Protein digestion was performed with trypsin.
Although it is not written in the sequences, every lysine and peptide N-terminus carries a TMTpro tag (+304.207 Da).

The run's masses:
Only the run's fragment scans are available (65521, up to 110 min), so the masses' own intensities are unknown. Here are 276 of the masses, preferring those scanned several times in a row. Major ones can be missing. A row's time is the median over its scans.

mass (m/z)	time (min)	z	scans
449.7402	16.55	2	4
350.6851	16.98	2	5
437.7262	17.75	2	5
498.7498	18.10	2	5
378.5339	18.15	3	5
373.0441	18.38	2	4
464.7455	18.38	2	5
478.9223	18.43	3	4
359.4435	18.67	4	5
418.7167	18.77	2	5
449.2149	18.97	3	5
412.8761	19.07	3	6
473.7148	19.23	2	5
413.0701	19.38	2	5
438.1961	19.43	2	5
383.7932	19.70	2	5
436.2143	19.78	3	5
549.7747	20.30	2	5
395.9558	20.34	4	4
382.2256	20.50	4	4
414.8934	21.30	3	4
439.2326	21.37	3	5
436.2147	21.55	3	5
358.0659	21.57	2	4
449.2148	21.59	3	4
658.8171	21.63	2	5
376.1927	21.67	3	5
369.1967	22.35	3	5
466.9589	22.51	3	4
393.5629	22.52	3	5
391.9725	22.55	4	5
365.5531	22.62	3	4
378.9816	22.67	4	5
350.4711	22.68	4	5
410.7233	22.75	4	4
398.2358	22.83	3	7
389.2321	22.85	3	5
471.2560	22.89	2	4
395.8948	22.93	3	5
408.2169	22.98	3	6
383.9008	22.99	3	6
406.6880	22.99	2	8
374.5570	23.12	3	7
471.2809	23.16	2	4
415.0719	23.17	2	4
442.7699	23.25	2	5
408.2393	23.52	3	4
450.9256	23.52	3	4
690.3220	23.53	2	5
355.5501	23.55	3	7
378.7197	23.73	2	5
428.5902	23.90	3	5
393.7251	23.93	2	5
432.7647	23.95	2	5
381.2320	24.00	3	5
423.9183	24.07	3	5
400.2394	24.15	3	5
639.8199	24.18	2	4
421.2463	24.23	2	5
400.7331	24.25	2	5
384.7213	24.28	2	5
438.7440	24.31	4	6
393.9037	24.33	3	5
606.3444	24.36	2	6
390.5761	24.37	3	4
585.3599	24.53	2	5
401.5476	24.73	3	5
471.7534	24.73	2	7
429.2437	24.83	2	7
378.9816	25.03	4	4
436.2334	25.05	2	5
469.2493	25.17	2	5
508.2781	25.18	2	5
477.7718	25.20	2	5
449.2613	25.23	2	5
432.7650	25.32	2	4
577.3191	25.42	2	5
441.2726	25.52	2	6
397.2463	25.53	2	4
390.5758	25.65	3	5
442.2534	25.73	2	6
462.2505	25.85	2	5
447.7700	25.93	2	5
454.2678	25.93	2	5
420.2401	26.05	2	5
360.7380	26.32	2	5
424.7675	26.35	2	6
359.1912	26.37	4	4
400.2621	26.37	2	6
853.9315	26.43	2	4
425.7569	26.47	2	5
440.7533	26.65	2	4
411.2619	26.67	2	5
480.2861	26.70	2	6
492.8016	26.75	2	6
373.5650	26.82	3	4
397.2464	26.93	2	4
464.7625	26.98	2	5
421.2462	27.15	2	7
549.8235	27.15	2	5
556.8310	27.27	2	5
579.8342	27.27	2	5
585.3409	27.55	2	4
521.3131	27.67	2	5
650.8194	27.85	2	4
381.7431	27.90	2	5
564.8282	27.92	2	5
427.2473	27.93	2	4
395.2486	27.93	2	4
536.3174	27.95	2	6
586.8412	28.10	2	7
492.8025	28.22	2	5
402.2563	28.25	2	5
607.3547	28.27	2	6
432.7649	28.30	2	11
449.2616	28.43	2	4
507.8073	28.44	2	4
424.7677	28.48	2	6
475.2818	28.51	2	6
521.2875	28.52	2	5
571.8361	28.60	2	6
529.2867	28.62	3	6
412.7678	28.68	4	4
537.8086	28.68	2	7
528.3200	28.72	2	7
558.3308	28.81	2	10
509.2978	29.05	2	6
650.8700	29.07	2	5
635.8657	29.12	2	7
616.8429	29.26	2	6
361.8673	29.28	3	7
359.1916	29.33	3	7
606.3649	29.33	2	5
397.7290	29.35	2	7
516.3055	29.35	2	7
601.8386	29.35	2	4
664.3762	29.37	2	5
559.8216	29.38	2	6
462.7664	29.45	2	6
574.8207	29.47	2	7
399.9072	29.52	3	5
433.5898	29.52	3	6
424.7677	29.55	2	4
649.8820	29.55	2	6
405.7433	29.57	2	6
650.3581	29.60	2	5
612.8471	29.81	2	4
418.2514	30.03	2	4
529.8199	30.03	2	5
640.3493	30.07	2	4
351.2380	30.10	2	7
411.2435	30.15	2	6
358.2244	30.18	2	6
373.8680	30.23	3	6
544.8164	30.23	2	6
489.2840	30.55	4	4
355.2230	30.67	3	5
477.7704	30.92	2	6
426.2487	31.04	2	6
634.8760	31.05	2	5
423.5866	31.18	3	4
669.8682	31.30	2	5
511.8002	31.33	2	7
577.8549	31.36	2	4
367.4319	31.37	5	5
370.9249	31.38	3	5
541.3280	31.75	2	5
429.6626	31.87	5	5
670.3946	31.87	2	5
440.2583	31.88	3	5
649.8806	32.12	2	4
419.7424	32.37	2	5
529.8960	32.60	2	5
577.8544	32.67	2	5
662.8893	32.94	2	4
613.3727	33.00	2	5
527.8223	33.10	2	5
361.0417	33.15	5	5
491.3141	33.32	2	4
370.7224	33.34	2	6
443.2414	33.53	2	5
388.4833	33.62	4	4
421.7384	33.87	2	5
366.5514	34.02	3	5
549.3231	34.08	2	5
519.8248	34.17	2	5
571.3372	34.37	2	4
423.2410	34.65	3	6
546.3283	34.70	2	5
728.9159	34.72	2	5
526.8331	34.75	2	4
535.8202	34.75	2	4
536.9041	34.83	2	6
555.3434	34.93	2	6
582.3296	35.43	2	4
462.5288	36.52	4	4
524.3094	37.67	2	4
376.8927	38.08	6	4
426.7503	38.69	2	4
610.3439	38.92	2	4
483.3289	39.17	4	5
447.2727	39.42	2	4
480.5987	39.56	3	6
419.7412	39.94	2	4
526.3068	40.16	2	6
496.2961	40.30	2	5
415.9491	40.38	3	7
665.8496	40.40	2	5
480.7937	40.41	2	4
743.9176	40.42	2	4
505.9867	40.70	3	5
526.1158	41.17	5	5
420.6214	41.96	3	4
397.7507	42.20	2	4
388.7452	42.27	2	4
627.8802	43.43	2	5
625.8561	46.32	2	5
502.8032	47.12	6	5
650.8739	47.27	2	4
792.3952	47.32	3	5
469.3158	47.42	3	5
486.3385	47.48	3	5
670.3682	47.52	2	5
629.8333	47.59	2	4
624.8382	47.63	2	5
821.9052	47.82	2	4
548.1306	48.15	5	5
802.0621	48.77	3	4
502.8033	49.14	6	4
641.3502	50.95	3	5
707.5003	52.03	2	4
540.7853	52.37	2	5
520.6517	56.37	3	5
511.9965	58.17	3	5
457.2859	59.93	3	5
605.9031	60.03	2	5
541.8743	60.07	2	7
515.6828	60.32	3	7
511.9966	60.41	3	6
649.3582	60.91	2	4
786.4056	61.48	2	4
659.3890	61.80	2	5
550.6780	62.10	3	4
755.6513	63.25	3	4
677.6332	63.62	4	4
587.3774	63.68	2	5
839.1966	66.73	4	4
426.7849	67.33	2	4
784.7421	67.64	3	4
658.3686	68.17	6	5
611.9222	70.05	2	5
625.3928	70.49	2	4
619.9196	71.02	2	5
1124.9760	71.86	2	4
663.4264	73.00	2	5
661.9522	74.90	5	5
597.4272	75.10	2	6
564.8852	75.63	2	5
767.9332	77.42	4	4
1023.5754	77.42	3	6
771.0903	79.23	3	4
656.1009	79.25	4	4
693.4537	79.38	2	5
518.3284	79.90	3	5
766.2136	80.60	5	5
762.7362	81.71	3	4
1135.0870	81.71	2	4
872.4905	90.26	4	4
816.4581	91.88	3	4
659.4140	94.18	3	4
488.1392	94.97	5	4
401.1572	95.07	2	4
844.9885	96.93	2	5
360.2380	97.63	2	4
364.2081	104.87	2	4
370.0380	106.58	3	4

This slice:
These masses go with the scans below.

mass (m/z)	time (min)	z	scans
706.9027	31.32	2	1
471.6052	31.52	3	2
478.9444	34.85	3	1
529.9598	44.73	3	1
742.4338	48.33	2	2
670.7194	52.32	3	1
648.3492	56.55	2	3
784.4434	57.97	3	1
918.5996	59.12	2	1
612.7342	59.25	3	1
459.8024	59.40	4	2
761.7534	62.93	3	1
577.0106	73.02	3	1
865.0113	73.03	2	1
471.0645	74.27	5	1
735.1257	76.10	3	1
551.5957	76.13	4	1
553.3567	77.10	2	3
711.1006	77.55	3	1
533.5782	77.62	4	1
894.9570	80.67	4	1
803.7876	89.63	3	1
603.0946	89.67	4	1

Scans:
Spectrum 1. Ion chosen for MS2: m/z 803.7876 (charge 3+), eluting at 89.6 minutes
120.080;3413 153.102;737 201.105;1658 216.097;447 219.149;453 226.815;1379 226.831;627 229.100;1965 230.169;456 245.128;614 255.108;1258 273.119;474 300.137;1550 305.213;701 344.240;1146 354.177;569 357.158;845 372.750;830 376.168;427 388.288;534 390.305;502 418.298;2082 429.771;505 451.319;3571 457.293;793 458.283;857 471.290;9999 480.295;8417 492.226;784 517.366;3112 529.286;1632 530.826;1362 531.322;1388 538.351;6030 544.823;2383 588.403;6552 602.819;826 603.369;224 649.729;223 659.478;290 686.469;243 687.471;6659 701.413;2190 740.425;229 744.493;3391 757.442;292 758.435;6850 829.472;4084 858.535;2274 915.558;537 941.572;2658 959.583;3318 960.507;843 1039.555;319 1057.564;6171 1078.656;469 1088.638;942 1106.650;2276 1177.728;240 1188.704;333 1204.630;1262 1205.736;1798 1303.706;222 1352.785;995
Interpreted peaks:
451.319: y1
538.351: y2
701.413: y3
758.435: y4
829.472: y5
960.507: y6
1057.564: y7
529.286: y7(2+)
1204.630: y8
602.819: y8(2+)
1303.706: y9
418.298: b1
517.366: b2
588.403: b3
687.471: b4
744.493: b5
858.535: b6
959.583: b7
1106.650: b8
1352.785: b10
740.425: y4-H2O
1039.555: y7-H2O
941.572: b7-H2O
1088.638: b8-H2O
390.305: a1
659.478: a4
1078.656: a8
201.105: internal PM-CO
216.097: internal NT
229.100: internal PM
245.128: internal FP
255.108: internal GNT-H2O
273.119: internal GNT
300.137: internal PMA
357.158: internal PMAG
376.168: internal FPM
120.080: F immonium
305.213: cleaved tag
Sequence: LVAVGNTFVFPMAGYSK (confidence 0.99)

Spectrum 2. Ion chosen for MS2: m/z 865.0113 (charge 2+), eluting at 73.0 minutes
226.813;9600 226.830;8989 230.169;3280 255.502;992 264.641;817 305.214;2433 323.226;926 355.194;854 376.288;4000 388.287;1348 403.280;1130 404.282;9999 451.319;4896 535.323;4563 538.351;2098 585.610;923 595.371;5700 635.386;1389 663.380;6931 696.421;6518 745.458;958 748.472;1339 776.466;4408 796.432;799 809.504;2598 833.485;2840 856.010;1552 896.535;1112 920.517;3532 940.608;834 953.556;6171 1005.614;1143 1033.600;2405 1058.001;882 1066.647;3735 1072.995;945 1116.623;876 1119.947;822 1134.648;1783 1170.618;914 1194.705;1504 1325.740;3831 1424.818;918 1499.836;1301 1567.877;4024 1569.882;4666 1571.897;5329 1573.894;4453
Interpreted peaks:
451.319: y1
538.351: y2
595.371: y3
696.421: y4
809.504: y5
896.535: y6
953.556: y7
1066.647: y8
1194.705: y9
1325.740: y10
404.282: b1
535.323: b2
663.380: b3
776.466: b4
833.485: b5
920.517: b6
1033.600: b7
1134.648: b8
376.288: a1
635.386: a3
748.472: a4
1005.614: a7
856.010: prec-H2O(2+)
305.214: cleaved tag
Sequence: VMQLGSLTGSK (confidence 0.99)

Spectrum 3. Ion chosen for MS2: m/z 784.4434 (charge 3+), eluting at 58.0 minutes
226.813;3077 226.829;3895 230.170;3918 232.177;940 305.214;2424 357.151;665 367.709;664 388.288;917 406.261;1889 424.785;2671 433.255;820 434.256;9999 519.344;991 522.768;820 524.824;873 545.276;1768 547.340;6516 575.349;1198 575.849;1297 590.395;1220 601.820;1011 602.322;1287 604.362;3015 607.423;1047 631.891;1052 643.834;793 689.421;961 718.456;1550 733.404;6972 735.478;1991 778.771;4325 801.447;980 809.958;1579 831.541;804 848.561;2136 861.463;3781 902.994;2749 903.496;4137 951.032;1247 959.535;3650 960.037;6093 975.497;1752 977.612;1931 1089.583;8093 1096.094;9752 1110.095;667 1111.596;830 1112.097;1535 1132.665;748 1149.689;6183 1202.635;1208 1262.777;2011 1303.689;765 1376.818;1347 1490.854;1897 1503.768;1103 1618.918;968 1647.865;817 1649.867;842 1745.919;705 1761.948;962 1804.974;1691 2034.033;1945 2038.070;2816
Interpreted peaks:
607.423: y2
735.478: y3
848.561: y4
424.785: y4(2+)
977.612: y5
524.824: y6(2+)
1149.689: y7
575.349: y7(2+)
1262.777: y8
631.891: y8(2+)
1376.818: y9
1490.854: y10
1618.918: y11
809.958: y11(2+)
1804.974: y13
902.994: y13(2+)
959.535: y14(2+)
434.256: b1
547.340: b2
604.362: b3
733.404: b4
861.463: b5
975.497: b6
1202.635: b8
1303.689: b9
1503.768: b11
590.395: y2-NH3
718.456: y3-NH3
831.541: y4-NH3
1132.665: y7-NH3
801.447: y11-NH3(2+)
951.032: y14-NH3(2+)
406.261: a1
519.344: a2
778.771: prec-NH3(3+)
357.151: internal QNN
305.214: cleaved tag
575.849: y7(2+) M+1
903.496: y13(2+) M+1
960.037: y14(2+) M+1
Sequence: EIGEQNNLTAEIQKR (confidence 0.99)

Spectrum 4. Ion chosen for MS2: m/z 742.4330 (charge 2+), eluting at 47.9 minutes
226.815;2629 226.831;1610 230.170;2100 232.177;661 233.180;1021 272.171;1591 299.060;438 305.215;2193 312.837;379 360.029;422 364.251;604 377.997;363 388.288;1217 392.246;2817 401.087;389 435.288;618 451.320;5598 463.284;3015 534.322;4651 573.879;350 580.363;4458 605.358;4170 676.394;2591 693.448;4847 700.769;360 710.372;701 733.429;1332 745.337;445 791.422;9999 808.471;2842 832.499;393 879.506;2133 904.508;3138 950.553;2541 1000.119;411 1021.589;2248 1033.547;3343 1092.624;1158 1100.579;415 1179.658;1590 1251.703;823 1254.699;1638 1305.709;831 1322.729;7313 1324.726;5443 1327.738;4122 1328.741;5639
Interpreted peaks:
451.320: y1
580.363: y2
693.448: y3
808.471: y4
879.506: y5
950.553: y6
1021.589: y7
1092.624: y8
392.246: b1
463.284: b2
534.322: b3
605.358: b4
676.394: b5
791.422: b6
904.508: b7
1033.547: b8
364.251: a1
435.288: a2
733.429: prec-H2O(2+)
305.215: cleaved tag
Sequence: SAAAADIEK (confidence 0.99)

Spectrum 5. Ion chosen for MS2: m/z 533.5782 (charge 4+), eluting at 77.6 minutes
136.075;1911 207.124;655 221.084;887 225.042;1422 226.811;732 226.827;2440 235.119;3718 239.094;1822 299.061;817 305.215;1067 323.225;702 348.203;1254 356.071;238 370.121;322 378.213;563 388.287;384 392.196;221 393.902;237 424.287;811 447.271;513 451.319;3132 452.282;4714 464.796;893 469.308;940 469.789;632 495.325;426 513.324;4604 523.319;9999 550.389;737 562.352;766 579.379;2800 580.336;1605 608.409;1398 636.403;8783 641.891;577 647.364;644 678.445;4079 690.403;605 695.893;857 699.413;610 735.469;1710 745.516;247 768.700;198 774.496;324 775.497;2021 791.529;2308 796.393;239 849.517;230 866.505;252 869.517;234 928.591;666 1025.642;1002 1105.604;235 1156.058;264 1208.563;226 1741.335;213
Interpreted peaks:
451.319: y1
579.379: y2
678.445: y3
791.529: y4
928.591: y5
464.796: y5(2+)
1025.642: y6
513.324: y6(2+)
641.891: y9(2+)
452.282: b1
523.319: b2
636.403: b3
735.469: b4
849.517: b5
562.352: y2-NH3
774.496: y4-NH3
690.403: y10-NH3(2+)
424.287: a1
495.325: a2
608.409: a3
207.124: internal PH-CO
235.119: internal PH
348.203: internal PHL
447.271: internal VPHL
305.215: cleaved tag
Sequence: FALVNTGVPHLVQK (confidence 0.99)

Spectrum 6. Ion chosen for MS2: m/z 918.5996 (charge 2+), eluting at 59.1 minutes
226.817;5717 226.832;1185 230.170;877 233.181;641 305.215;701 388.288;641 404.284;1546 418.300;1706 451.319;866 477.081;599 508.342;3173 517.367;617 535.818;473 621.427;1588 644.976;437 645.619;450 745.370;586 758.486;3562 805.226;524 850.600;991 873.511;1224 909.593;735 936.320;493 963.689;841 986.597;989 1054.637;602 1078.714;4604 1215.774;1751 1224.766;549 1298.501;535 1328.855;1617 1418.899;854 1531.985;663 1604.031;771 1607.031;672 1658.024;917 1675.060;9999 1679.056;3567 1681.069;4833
Interpreted peaks:
451.319: y1
508.342: y2
621.427: y3
758.486: y4
873.511: y5
986.597: y6
1418.899: y7
418.300: b1
850.600: b2
963.689: b3
1078.714: b4
1215.774: b5
1328.855: b6
909.593: prec-H2O(2+)
305.215: cleaved tag
Sequence: LKLDHLGK (confidence 0.99)

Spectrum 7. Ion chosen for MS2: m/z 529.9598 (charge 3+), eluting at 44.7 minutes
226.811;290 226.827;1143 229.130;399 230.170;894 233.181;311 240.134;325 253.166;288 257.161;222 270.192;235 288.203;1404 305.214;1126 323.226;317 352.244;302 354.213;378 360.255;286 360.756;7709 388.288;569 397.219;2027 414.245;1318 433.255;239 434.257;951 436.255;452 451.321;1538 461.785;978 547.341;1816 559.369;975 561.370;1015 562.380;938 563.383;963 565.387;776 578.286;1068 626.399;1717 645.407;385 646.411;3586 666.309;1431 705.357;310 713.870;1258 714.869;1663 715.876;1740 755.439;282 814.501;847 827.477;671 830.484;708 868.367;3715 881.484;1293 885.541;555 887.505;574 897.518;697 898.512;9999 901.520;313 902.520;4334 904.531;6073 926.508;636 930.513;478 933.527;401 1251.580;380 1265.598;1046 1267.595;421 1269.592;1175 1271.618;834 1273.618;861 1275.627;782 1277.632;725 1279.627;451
Interpreted peaks: -
Sequence: not identified

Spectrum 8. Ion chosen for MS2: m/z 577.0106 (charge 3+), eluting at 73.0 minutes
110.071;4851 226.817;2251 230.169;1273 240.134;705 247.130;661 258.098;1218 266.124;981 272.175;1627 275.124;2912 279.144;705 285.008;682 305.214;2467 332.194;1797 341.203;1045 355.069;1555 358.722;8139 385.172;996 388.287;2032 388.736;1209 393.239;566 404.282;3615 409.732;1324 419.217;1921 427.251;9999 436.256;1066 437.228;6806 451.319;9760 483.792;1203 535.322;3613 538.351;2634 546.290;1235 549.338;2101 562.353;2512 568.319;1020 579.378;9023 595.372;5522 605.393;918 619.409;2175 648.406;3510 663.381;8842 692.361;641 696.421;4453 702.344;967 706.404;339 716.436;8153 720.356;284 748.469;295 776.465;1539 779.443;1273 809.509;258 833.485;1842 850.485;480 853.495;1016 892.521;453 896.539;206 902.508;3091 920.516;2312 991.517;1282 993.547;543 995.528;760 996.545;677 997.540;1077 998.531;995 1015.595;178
Same neutral mass as scan 2, at another charge and at about the same time. The peaks in common include scan 2's b5, b6, y1, y2, y3, y4, y5 and y6.
Interpreted peaks:
451.319: y1
538.351: y2
595.372: y3
696.421: y4
809.509: y5
896.539: y6
404.282: b1
535.322: b2
663.381: b3
776.465: b4
833.485: b5
920.516: b6
902.508: b6-H2O
1015.595: b7-H2O
748.469: a4
892.521: a6
305.214: cleaved tag
Sequence: VMQLGSLTGSK (confidence 0.99)

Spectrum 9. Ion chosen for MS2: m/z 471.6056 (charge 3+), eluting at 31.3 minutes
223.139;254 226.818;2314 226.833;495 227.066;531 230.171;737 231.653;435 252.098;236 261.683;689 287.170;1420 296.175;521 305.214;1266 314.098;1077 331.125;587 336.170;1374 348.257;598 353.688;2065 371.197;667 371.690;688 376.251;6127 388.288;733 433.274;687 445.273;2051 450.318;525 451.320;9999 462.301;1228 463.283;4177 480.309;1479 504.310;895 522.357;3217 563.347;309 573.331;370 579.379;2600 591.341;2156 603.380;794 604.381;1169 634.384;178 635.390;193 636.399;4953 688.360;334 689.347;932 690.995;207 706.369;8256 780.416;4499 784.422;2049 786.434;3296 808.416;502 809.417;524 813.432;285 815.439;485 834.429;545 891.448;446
Interpreted peaks:
451.320: y1
522.357: y2
261.683: y2(2+)
579.379: y3
636.399: y4
376.251: b1
463.283: b2
591.341: b3
706.369: b4
834.429: b6
891.448: b7
445.273: b2-H2O
573.331: b3-H2O
688.360: b4-H2O
689.347: b4-NH3
348.257: a1
563.347: a3
331.125: internal SQD
305.214: cleaved tag
Sequence: ASQDAGGAK (confidence 0.99)

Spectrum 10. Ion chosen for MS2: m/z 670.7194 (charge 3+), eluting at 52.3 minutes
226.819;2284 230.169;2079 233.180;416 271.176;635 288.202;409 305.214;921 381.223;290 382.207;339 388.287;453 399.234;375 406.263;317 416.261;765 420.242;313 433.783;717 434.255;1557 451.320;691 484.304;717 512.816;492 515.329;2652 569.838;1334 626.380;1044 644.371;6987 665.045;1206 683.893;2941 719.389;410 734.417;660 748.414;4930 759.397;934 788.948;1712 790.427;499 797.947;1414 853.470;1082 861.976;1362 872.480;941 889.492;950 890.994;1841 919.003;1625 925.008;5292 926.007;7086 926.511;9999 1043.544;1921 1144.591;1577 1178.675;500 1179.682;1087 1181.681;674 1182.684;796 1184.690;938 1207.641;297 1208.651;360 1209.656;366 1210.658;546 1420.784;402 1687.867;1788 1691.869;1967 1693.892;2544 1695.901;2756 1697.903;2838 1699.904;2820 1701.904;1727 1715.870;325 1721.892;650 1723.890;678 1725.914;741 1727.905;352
Interpreted peaks:
288.202: y2
416.261: y3
515.329: y4
644.371: y5
759.397: y6
872.480: y7
1043.544: y9
1144.591: y10
788.948: y11(2+)
434.255: b1
433.783: b2(2+)
484.304: b3(2+)
512.816: b4(2+)
569.838: b5(2+)
626.380: b6(2+)
683.893: b7(2+)
748.414: b8(2+)
797.947: b9(2+)
861.976: b10(2+)
271.176: y2-NH3
399.234: y3-NH3
853.470: b10-NH3(2+)
406.263: a1
665.045: prec-NH3(3+)
305.214: cleaved tag
Sequence: EKTGNLDEVQIR (confidence 0.99)

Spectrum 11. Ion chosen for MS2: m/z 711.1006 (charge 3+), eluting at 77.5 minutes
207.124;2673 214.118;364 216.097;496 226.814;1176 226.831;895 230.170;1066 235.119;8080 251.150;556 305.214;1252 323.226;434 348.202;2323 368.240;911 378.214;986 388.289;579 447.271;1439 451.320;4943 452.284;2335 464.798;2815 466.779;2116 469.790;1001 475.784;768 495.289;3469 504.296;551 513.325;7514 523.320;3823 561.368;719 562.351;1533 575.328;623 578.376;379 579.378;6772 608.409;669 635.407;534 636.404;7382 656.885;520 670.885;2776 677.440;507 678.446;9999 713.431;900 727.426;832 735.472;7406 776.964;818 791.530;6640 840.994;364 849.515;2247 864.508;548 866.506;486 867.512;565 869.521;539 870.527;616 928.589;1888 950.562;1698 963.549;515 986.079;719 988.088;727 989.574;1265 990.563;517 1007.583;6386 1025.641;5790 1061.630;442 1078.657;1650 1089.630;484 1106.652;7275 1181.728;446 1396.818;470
Same neutral mass as scan 5, at another charge and at about the same time. Recurring here: scan 5's y1, y2, y3, y4, y5, y5(2+), y6 and y6(2+).
Interpreted peaks:
451.320: y1
579.378: y2
678.446: y3
791.530: y4
928.589: y5
464.798: y5(2+)
1025.641: y6
513.325: y6(2+)
1181.728: y8
1396.818: y10
452.284: b1
523.320: b2
636.404: b3
735.472: b4
849.515: b5
950.562: b6
1007.583: b7
1106.652: b8
670.885: b10(2+)
727.426: b11(2+)
776.964: b12(2+)
840.994: b13(2+)
561.368: y2-H2O
562.351: y2-NH3
989.574: b7-H2O
990.563: b7-NH3
1089.630: b8-NH3
608.409: a3
1078.657: a8
207.124: internal PH-CO
214.118: internal VN
216.097: internal NT
235.119: internal PH
251.150: internal HL
348.202: internal PHL
447.271: internal VPHL
575.328: internal PHLVQ
305.214: cleaved tag
Sequence: FALVNTGVPHLVQK (confidence 0.99)

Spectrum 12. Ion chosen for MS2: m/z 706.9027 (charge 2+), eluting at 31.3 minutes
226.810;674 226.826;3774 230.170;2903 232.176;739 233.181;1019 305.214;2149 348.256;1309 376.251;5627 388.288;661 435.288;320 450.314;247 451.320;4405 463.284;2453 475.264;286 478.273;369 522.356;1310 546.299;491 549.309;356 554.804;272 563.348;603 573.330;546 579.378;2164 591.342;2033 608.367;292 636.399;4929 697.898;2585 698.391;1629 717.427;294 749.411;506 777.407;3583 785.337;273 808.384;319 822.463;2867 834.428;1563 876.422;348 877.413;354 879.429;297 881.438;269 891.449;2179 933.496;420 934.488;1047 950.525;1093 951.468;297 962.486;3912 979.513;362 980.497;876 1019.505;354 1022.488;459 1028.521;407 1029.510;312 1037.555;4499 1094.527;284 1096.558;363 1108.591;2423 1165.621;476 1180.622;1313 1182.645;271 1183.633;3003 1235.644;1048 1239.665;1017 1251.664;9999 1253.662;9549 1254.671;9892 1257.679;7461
Same neutral mass as scan 9, in a different charge state and at about the same time. Recurring here: scan 9's b2, b3, b6, b7, y1, y2, y3 and y4.
Interpreted peaks:
451.320: y1
522.356: y2
579.378: y3
636.399: y4
822.463: y6
950.525: y7
1037.555: y8
376.251: b1
463.284: b2
591.342: b3
777.407: b5
834.428: b6
891.449: b7
962.486: b8
933.496: y7-NH3
573.330: b3-H2O
348.256: a1
435.288: a2
563.348: a3
749.411: a5
934.488: a8
697.898: prec-H2O(2+)
698.391: prec-NH3(2+)
305.214: cleaved tag
Sequence: ASQDAGGAK (confidence 0.99)

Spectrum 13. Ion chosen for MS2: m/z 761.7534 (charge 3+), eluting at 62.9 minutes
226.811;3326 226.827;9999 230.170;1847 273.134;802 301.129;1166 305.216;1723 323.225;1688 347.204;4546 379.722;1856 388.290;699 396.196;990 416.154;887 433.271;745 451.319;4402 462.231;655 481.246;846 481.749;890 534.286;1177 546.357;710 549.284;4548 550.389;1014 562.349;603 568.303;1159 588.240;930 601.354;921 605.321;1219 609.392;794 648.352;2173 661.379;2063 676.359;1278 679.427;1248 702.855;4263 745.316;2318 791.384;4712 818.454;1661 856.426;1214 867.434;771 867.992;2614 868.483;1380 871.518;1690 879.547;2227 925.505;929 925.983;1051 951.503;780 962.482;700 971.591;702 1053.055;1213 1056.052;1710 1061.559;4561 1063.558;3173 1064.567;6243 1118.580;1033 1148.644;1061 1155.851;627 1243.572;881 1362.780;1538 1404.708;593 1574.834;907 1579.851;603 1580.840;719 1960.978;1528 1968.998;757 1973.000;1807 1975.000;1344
Interpreted peaks:
451.319: y1
550.389: y2
679.427: y3
879.547: y5
1148.644: y8
818.454: y12(2+)
867.992: y13(2+)
925.505: y14(2+)
549.284: b2
648.352: b3
568.303: b7(2+)
1404.708: b10
702.855: b10(2+)
867.434: b13(2+)
962.482: b6-NH3
1118.580: b7-NH3
305.216: cleaved tag
Sequence: Q(+0.98)DVPSFRPGDTVEVK (confidence 0.70)

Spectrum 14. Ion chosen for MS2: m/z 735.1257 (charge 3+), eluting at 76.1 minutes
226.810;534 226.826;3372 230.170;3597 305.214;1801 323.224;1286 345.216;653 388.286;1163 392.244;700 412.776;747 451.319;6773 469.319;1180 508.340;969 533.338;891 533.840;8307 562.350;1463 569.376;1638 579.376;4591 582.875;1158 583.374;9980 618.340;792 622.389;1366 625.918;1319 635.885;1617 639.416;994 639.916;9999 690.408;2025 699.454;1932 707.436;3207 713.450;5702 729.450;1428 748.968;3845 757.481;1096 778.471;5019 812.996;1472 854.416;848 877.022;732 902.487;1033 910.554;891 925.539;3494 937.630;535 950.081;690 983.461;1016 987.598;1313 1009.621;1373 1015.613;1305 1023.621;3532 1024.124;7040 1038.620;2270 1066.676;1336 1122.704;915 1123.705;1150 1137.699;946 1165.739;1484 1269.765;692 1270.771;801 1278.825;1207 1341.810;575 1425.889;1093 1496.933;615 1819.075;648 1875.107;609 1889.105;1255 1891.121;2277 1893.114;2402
Interpreted peaks:
451.319: y1
579.376: y2
707.436: y3
778.471: y4
925.539: y5
1038.620: y6
1137.699: y7
690.408: y9(2+)
392.244: b1
412.776: b2(2+)
937.630: b3
469.319: b3(2+)
1066.676: b4
533.840: b4(2+)
1165.739: b5
583.374: b5(2+)
1278.825: b6
639.916: b6(2+)
1425.889: b7
713.450: b7(2+)
1496.933: b8
748.968: b8(2+)
812.996: b9(2+)
877.022: b10(2+)
562.350: y2-NH3
729.450: prec-NH3(3+)
305.214: cleaved tag
Sequence: SKLEVLFAQQK (confidence 0.99)

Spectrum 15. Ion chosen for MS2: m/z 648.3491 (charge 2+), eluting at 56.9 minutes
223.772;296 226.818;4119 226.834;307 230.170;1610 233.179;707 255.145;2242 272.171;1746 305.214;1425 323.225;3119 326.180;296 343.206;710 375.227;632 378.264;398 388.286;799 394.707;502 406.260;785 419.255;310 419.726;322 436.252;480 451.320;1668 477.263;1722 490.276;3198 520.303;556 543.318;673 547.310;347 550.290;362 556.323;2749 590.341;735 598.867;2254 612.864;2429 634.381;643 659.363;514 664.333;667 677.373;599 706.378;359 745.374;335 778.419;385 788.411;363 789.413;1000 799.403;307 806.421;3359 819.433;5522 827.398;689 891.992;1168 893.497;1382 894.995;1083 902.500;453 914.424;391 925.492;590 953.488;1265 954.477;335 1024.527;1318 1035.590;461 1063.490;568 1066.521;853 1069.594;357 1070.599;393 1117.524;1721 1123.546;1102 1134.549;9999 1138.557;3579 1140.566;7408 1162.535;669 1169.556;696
Interpreted peaks:
272.171: y2
343.206: y3
490.276: y4
819.433: y7
477.263: b2
590.341: b3
677.373: b4
806.421: b5
953.488: b6
1024.527: b7
255.145: y2-NH3
326.180: y3-NH3
659.363: b4-H2O
788.411: b5-H2O
778.419: a5
925.492: a6
305.214: cleaved tag
Sequence: GDISEFAPR (confidence 0.99)

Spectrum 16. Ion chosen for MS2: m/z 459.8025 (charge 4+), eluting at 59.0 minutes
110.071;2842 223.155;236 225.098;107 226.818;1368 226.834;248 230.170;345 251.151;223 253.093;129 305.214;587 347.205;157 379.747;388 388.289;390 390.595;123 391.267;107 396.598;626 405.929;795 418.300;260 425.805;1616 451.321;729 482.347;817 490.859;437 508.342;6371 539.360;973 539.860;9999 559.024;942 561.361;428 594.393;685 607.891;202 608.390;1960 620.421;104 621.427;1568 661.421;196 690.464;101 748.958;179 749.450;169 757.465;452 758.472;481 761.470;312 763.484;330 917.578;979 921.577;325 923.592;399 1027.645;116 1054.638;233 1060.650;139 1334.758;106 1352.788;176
Same neutral mass as scan 6, in a different charge state and at about the same time. Recurring here: that scan's b1, y1, y2 and y3.
Interpreted peaks:
451.321: y1
508.342: y2
621.427: y3
379.747: y4(2+)
418.300: b1
425.805: b2(2+)
482.347: b3(2+)
539.860: b4(2+)
608.390: b5(2+)
405.929: b5(3+)
223.155: internal HL-CO
225.098: internal DH-CO
251.151: internal HL
253.093: internal DH
661.421: internal KLD
110.071: H immonium
305.214: cleaved tag
Sequence: LKLDHLGK (confidence 0.99)

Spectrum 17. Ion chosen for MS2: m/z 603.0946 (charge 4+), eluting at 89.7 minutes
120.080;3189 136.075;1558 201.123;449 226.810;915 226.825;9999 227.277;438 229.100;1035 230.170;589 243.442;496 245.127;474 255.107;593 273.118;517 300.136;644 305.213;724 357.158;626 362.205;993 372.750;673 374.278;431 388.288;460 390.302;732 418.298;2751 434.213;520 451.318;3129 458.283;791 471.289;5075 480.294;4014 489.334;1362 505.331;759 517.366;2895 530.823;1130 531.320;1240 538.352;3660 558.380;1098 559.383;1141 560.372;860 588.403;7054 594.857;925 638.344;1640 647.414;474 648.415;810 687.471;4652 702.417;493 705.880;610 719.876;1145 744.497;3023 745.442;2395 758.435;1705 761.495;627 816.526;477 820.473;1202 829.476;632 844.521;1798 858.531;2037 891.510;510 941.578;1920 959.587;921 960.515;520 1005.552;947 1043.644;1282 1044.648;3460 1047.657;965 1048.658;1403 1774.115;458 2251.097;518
Same neutral mass as scan 1, in a different charge state and at about the same time. The peaks in common include scan 1's b5, b6, b7, y1, y2, y4, y5 and y6.
Interpreted peaks:
451.318: y1
538.352: y2
758.435: y4
829.476: y5
960.515: y6
418.298: b1
517.366: b2
588.403: b3
687.471: b4
744.497: b5
858.531: b6
959.587: b7
941.578: b7-H2O
390.302: a1
229.100: internal PM
245.127: internal FP
255.107: internal GNT-H2O
273.118: internal GNT
300.136: internal PMA
357.158: internal PMAG
120.080: F immonium
136.075: Y immonium
305.213: cleaved tag
Sequence: LVAVGNTFVFPMAGYSK (confidence 0.99)

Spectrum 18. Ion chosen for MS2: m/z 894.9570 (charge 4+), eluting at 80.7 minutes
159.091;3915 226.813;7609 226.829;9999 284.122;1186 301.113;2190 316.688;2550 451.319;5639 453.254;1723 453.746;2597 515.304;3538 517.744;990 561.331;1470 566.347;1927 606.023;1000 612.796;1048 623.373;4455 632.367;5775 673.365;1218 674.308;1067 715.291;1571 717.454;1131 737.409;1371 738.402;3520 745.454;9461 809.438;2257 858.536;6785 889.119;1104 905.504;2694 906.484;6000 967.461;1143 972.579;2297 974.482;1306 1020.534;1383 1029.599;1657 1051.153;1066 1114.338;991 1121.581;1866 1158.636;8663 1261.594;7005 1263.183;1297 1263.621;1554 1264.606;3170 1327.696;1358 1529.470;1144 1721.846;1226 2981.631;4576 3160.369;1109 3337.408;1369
Interpreted peaks:
451.319: y1
566.347: y2
623.373: y3
738.402: y4
809.438: y5
906.484: y6
453.746: y6(2+)
1020.534: y7
1121.581: y8
561.331: b2
632.367: b3
745.454: b4
858.536: b5
972.579: b6
1029.599: b7
1158.636: b8
1327.696: b9-NH3
717.454: a4
284.122: internal PAN(+0.98)
301.113: internal NGE
159.091: W immonium
Sequence: QQALINGEWLDANNGEAIDVTNPAN(+0.98)GDK (confidence 0.95)

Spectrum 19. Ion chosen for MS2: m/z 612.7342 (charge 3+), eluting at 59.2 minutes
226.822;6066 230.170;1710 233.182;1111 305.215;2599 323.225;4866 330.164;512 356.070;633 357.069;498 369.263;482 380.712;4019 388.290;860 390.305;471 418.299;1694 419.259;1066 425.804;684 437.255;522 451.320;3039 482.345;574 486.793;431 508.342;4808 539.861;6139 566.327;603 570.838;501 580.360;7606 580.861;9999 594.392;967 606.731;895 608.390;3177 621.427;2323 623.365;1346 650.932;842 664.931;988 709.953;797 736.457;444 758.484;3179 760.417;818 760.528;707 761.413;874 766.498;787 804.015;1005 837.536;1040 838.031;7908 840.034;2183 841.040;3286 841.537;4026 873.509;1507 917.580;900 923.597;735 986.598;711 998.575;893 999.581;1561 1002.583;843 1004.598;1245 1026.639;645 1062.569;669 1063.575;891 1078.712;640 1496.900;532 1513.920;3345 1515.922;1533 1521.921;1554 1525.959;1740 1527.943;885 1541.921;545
Same neutral mass as scan 16, in a different charge state and at about the same time. Shared peaks include that scan's b1, b2(2+), b3(2+), b4(2+), b5(2+), y1, y2 and y3.
Interpreted peaks:
451.320: y1
508.342: y2
621.427: y3
758.484: y4
873.509: y5
437.255: y5(2+)
986.598: y6
709.953: y7(2+)
418.299: b1
425.804: b2(2+)
482.345: b3(2+)
1078.712: b4
539.861: b4(2+)
608.390: b5(2+)
664.931: b6(2+)
390.305: a1
606.731: prec-H2O(3+)
305.215: cleaved tag
Sequence: LKLDHLGK (confidence 0.99)

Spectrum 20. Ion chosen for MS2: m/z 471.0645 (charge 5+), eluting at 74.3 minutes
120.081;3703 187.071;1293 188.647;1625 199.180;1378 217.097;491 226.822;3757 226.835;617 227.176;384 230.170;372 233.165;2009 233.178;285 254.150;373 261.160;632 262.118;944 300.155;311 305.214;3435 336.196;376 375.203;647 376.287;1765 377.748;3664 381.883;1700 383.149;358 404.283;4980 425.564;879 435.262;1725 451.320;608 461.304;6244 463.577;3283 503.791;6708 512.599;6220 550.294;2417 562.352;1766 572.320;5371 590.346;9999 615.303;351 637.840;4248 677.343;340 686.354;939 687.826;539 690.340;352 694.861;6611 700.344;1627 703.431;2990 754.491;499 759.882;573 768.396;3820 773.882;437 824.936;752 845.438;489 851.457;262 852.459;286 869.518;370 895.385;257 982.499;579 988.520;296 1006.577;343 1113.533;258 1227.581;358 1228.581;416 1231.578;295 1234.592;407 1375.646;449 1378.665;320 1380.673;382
Interpreted peaks:
754.491: y3
377.748: y3(2+)
869.518: y4
435.262: y4(2+)
1006.577: y5
503.791: y5(2+)
336.196: y5(3+)
572.320: y6(2+)
381.883: y6(3+)
637.840: y7(2+)
425.564: y7(3+)
694.861: y8(2+)
463.577: y8(3+)
768.396: y9(2+)
512.599: y9(3+)
824.936: y10(2+)
550.294: y10(3+)
404.283: b1
461.304: b2
590.346: b3
703.431: b4
686.354: y8-NH3(2+)
759.882: y9-NH3(2+)
376.287: a1
562.352: a3
187.071: internal GE
199.180: internal LL-CO
227.176: internal LL
233.165: internal LF-CO
261.160: internal LF
262.118: internal FN
300.155: internal GEL
375.203: internal LFN
383.149: internal NMH
120.081: F immonium
305.214: cleaved tag
Sequence: VGELLFNMHHDFKR (confidence 0.99)

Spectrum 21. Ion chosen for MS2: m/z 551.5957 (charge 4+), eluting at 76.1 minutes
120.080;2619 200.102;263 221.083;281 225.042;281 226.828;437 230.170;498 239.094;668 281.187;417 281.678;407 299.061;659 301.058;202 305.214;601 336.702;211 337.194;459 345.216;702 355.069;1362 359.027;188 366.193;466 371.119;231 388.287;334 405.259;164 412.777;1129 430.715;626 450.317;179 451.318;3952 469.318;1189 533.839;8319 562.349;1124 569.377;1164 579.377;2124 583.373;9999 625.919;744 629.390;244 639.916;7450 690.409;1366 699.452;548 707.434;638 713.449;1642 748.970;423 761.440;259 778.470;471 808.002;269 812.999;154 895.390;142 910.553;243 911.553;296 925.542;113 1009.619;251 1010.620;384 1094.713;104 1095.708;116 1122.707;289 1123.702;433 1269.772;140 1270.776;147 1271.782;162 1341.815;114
The same neutral mass as scan 14, at another charge and at about the same time. The peaks in common include that scan's b8(2+), b9(2+), y1, y2, y3, y4, y5 and y9(2+).
Interpreted peaks:
451.318: y1
579.377: y2
707.434: y3
778.470: y4
925.542: y5
690.409: y9(2+)
412.777: b2(2+)
469.318: b3(2+)
533.839: b4(2+)
583.373: b5(2+)
639.916: b6(2+)
713.449: b7(2+)
748.970: b8(2+)
812.999: b9(2+)
562.349: y2-NH3
281.678: y2-NH3(2+)
761.440: y4-NH3
200.102: internal AQ
120.080: F immonium
305.214: cleaved tag
Sequence: SKLEVLFAQQK (confidence 0.99)

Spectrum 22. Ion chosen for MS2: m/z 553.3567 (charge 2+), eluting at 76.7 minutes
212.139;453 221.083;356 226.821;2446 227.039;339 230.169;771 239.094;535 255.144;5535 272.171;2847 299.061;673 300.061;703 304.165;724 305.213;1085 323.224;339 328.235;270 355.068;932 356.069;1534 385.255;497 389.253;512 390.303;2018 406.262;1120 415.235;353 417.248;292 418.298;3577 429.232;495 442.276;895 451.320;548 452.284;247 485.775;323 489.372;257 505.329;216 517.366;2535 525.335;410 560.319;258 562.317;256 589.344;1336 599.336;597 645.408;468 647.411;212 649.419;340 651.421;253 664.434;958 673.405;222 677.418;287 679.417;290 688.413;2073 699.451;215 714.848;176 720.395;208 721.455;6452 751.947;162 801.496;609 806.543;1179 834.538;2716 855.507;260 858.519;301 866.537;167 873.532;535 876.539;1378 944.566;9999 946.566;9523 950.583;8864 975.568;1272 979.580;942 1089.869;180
Interpreted peaks:
272.171: y2
385.255: y3
442.276: y4
589.344: y5
688.413: y6
418.298: b1
517.366: b2
664.434: b3
721.455: b4
834.538: b5
255.144: y2-NH3
390.303: a1
489.372: a2
806.543: a5
304.165: internal VFG
415.235: internal FGIP
417.248: internal VFGI
305.213: cleaved tag
Sequence: IVFGIPR (confidence 0.98)

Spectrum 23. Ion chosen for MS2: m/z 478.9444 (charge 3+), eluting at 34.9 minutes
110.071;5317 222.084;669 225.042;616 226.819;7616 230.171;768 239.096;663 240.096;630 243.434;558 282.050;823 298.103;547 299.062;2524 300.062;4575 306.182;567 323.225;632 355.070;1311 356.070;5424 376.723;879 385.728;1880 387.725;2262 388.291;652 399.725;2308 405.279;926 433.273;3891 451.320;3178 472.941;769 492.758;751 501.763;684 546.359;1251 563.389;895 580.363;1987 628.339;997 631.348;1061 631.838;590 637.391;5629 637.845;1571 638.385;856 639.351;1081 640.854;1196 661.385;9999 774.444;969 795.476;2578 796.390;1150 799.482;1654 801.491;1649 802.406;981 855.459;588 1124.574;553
Interpreted peaks:
451.320: y1
580.363: y2
637.391: y3
774.444: y4
387.725: y4(2+)
433.273: b1
546.359: b2
661.385: b3
399.725: b4(2+)
855.459: b5
492.758: b6(2+)
405.279: a1
472.941: prec-H2O(3+)
110.071: H immonium
Sequence: QLDHGQ(+0.98)K (confidence 0.99)

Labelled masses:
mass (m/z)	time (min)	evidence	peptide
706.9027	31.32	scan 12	ASQDAGGAK
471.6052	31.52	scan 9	ASQDAGGAK
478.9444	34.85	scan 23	QLDHGQ(+0.98)K
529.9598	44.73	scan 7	unlabelled
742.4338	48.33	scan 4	SAAAADIEK
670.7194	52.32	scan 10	EKTGNLDEVQIR
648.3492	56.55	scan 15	GDISEFAPR
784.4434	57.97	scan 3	EIGEQNNLTAEIQKR
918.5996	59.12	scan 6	LKLDHLGK
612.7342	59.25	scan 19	LKLDHLGK
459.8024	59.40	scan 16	LKLDHLGK
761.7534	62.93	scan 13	Q(+0.98)DVPSFRPGDTVEVK (uncertain)
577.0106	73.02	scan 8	VMQLGSLTGSK
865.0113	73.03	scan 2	VMQLGSLTGSK
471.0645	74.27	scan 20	VGELLFNMHHDFKR
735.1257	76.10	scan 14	SKLEVLFAQQK
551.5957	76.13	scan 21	SKLEVLFAQQK
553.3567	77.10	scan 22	IVFGIPR
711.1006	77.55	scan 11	FALVNTGVPHLVQK
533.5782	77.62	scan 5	FALVNTGVPHLVQK
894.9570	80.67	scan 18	QQALINGEWLDANNGEAIDVTNPAN(+0.98)GDK
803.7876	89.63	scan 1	LVAVGNTFVFPMAGYSK
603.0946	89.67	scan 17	LVAVGNTFVFPMAGYSK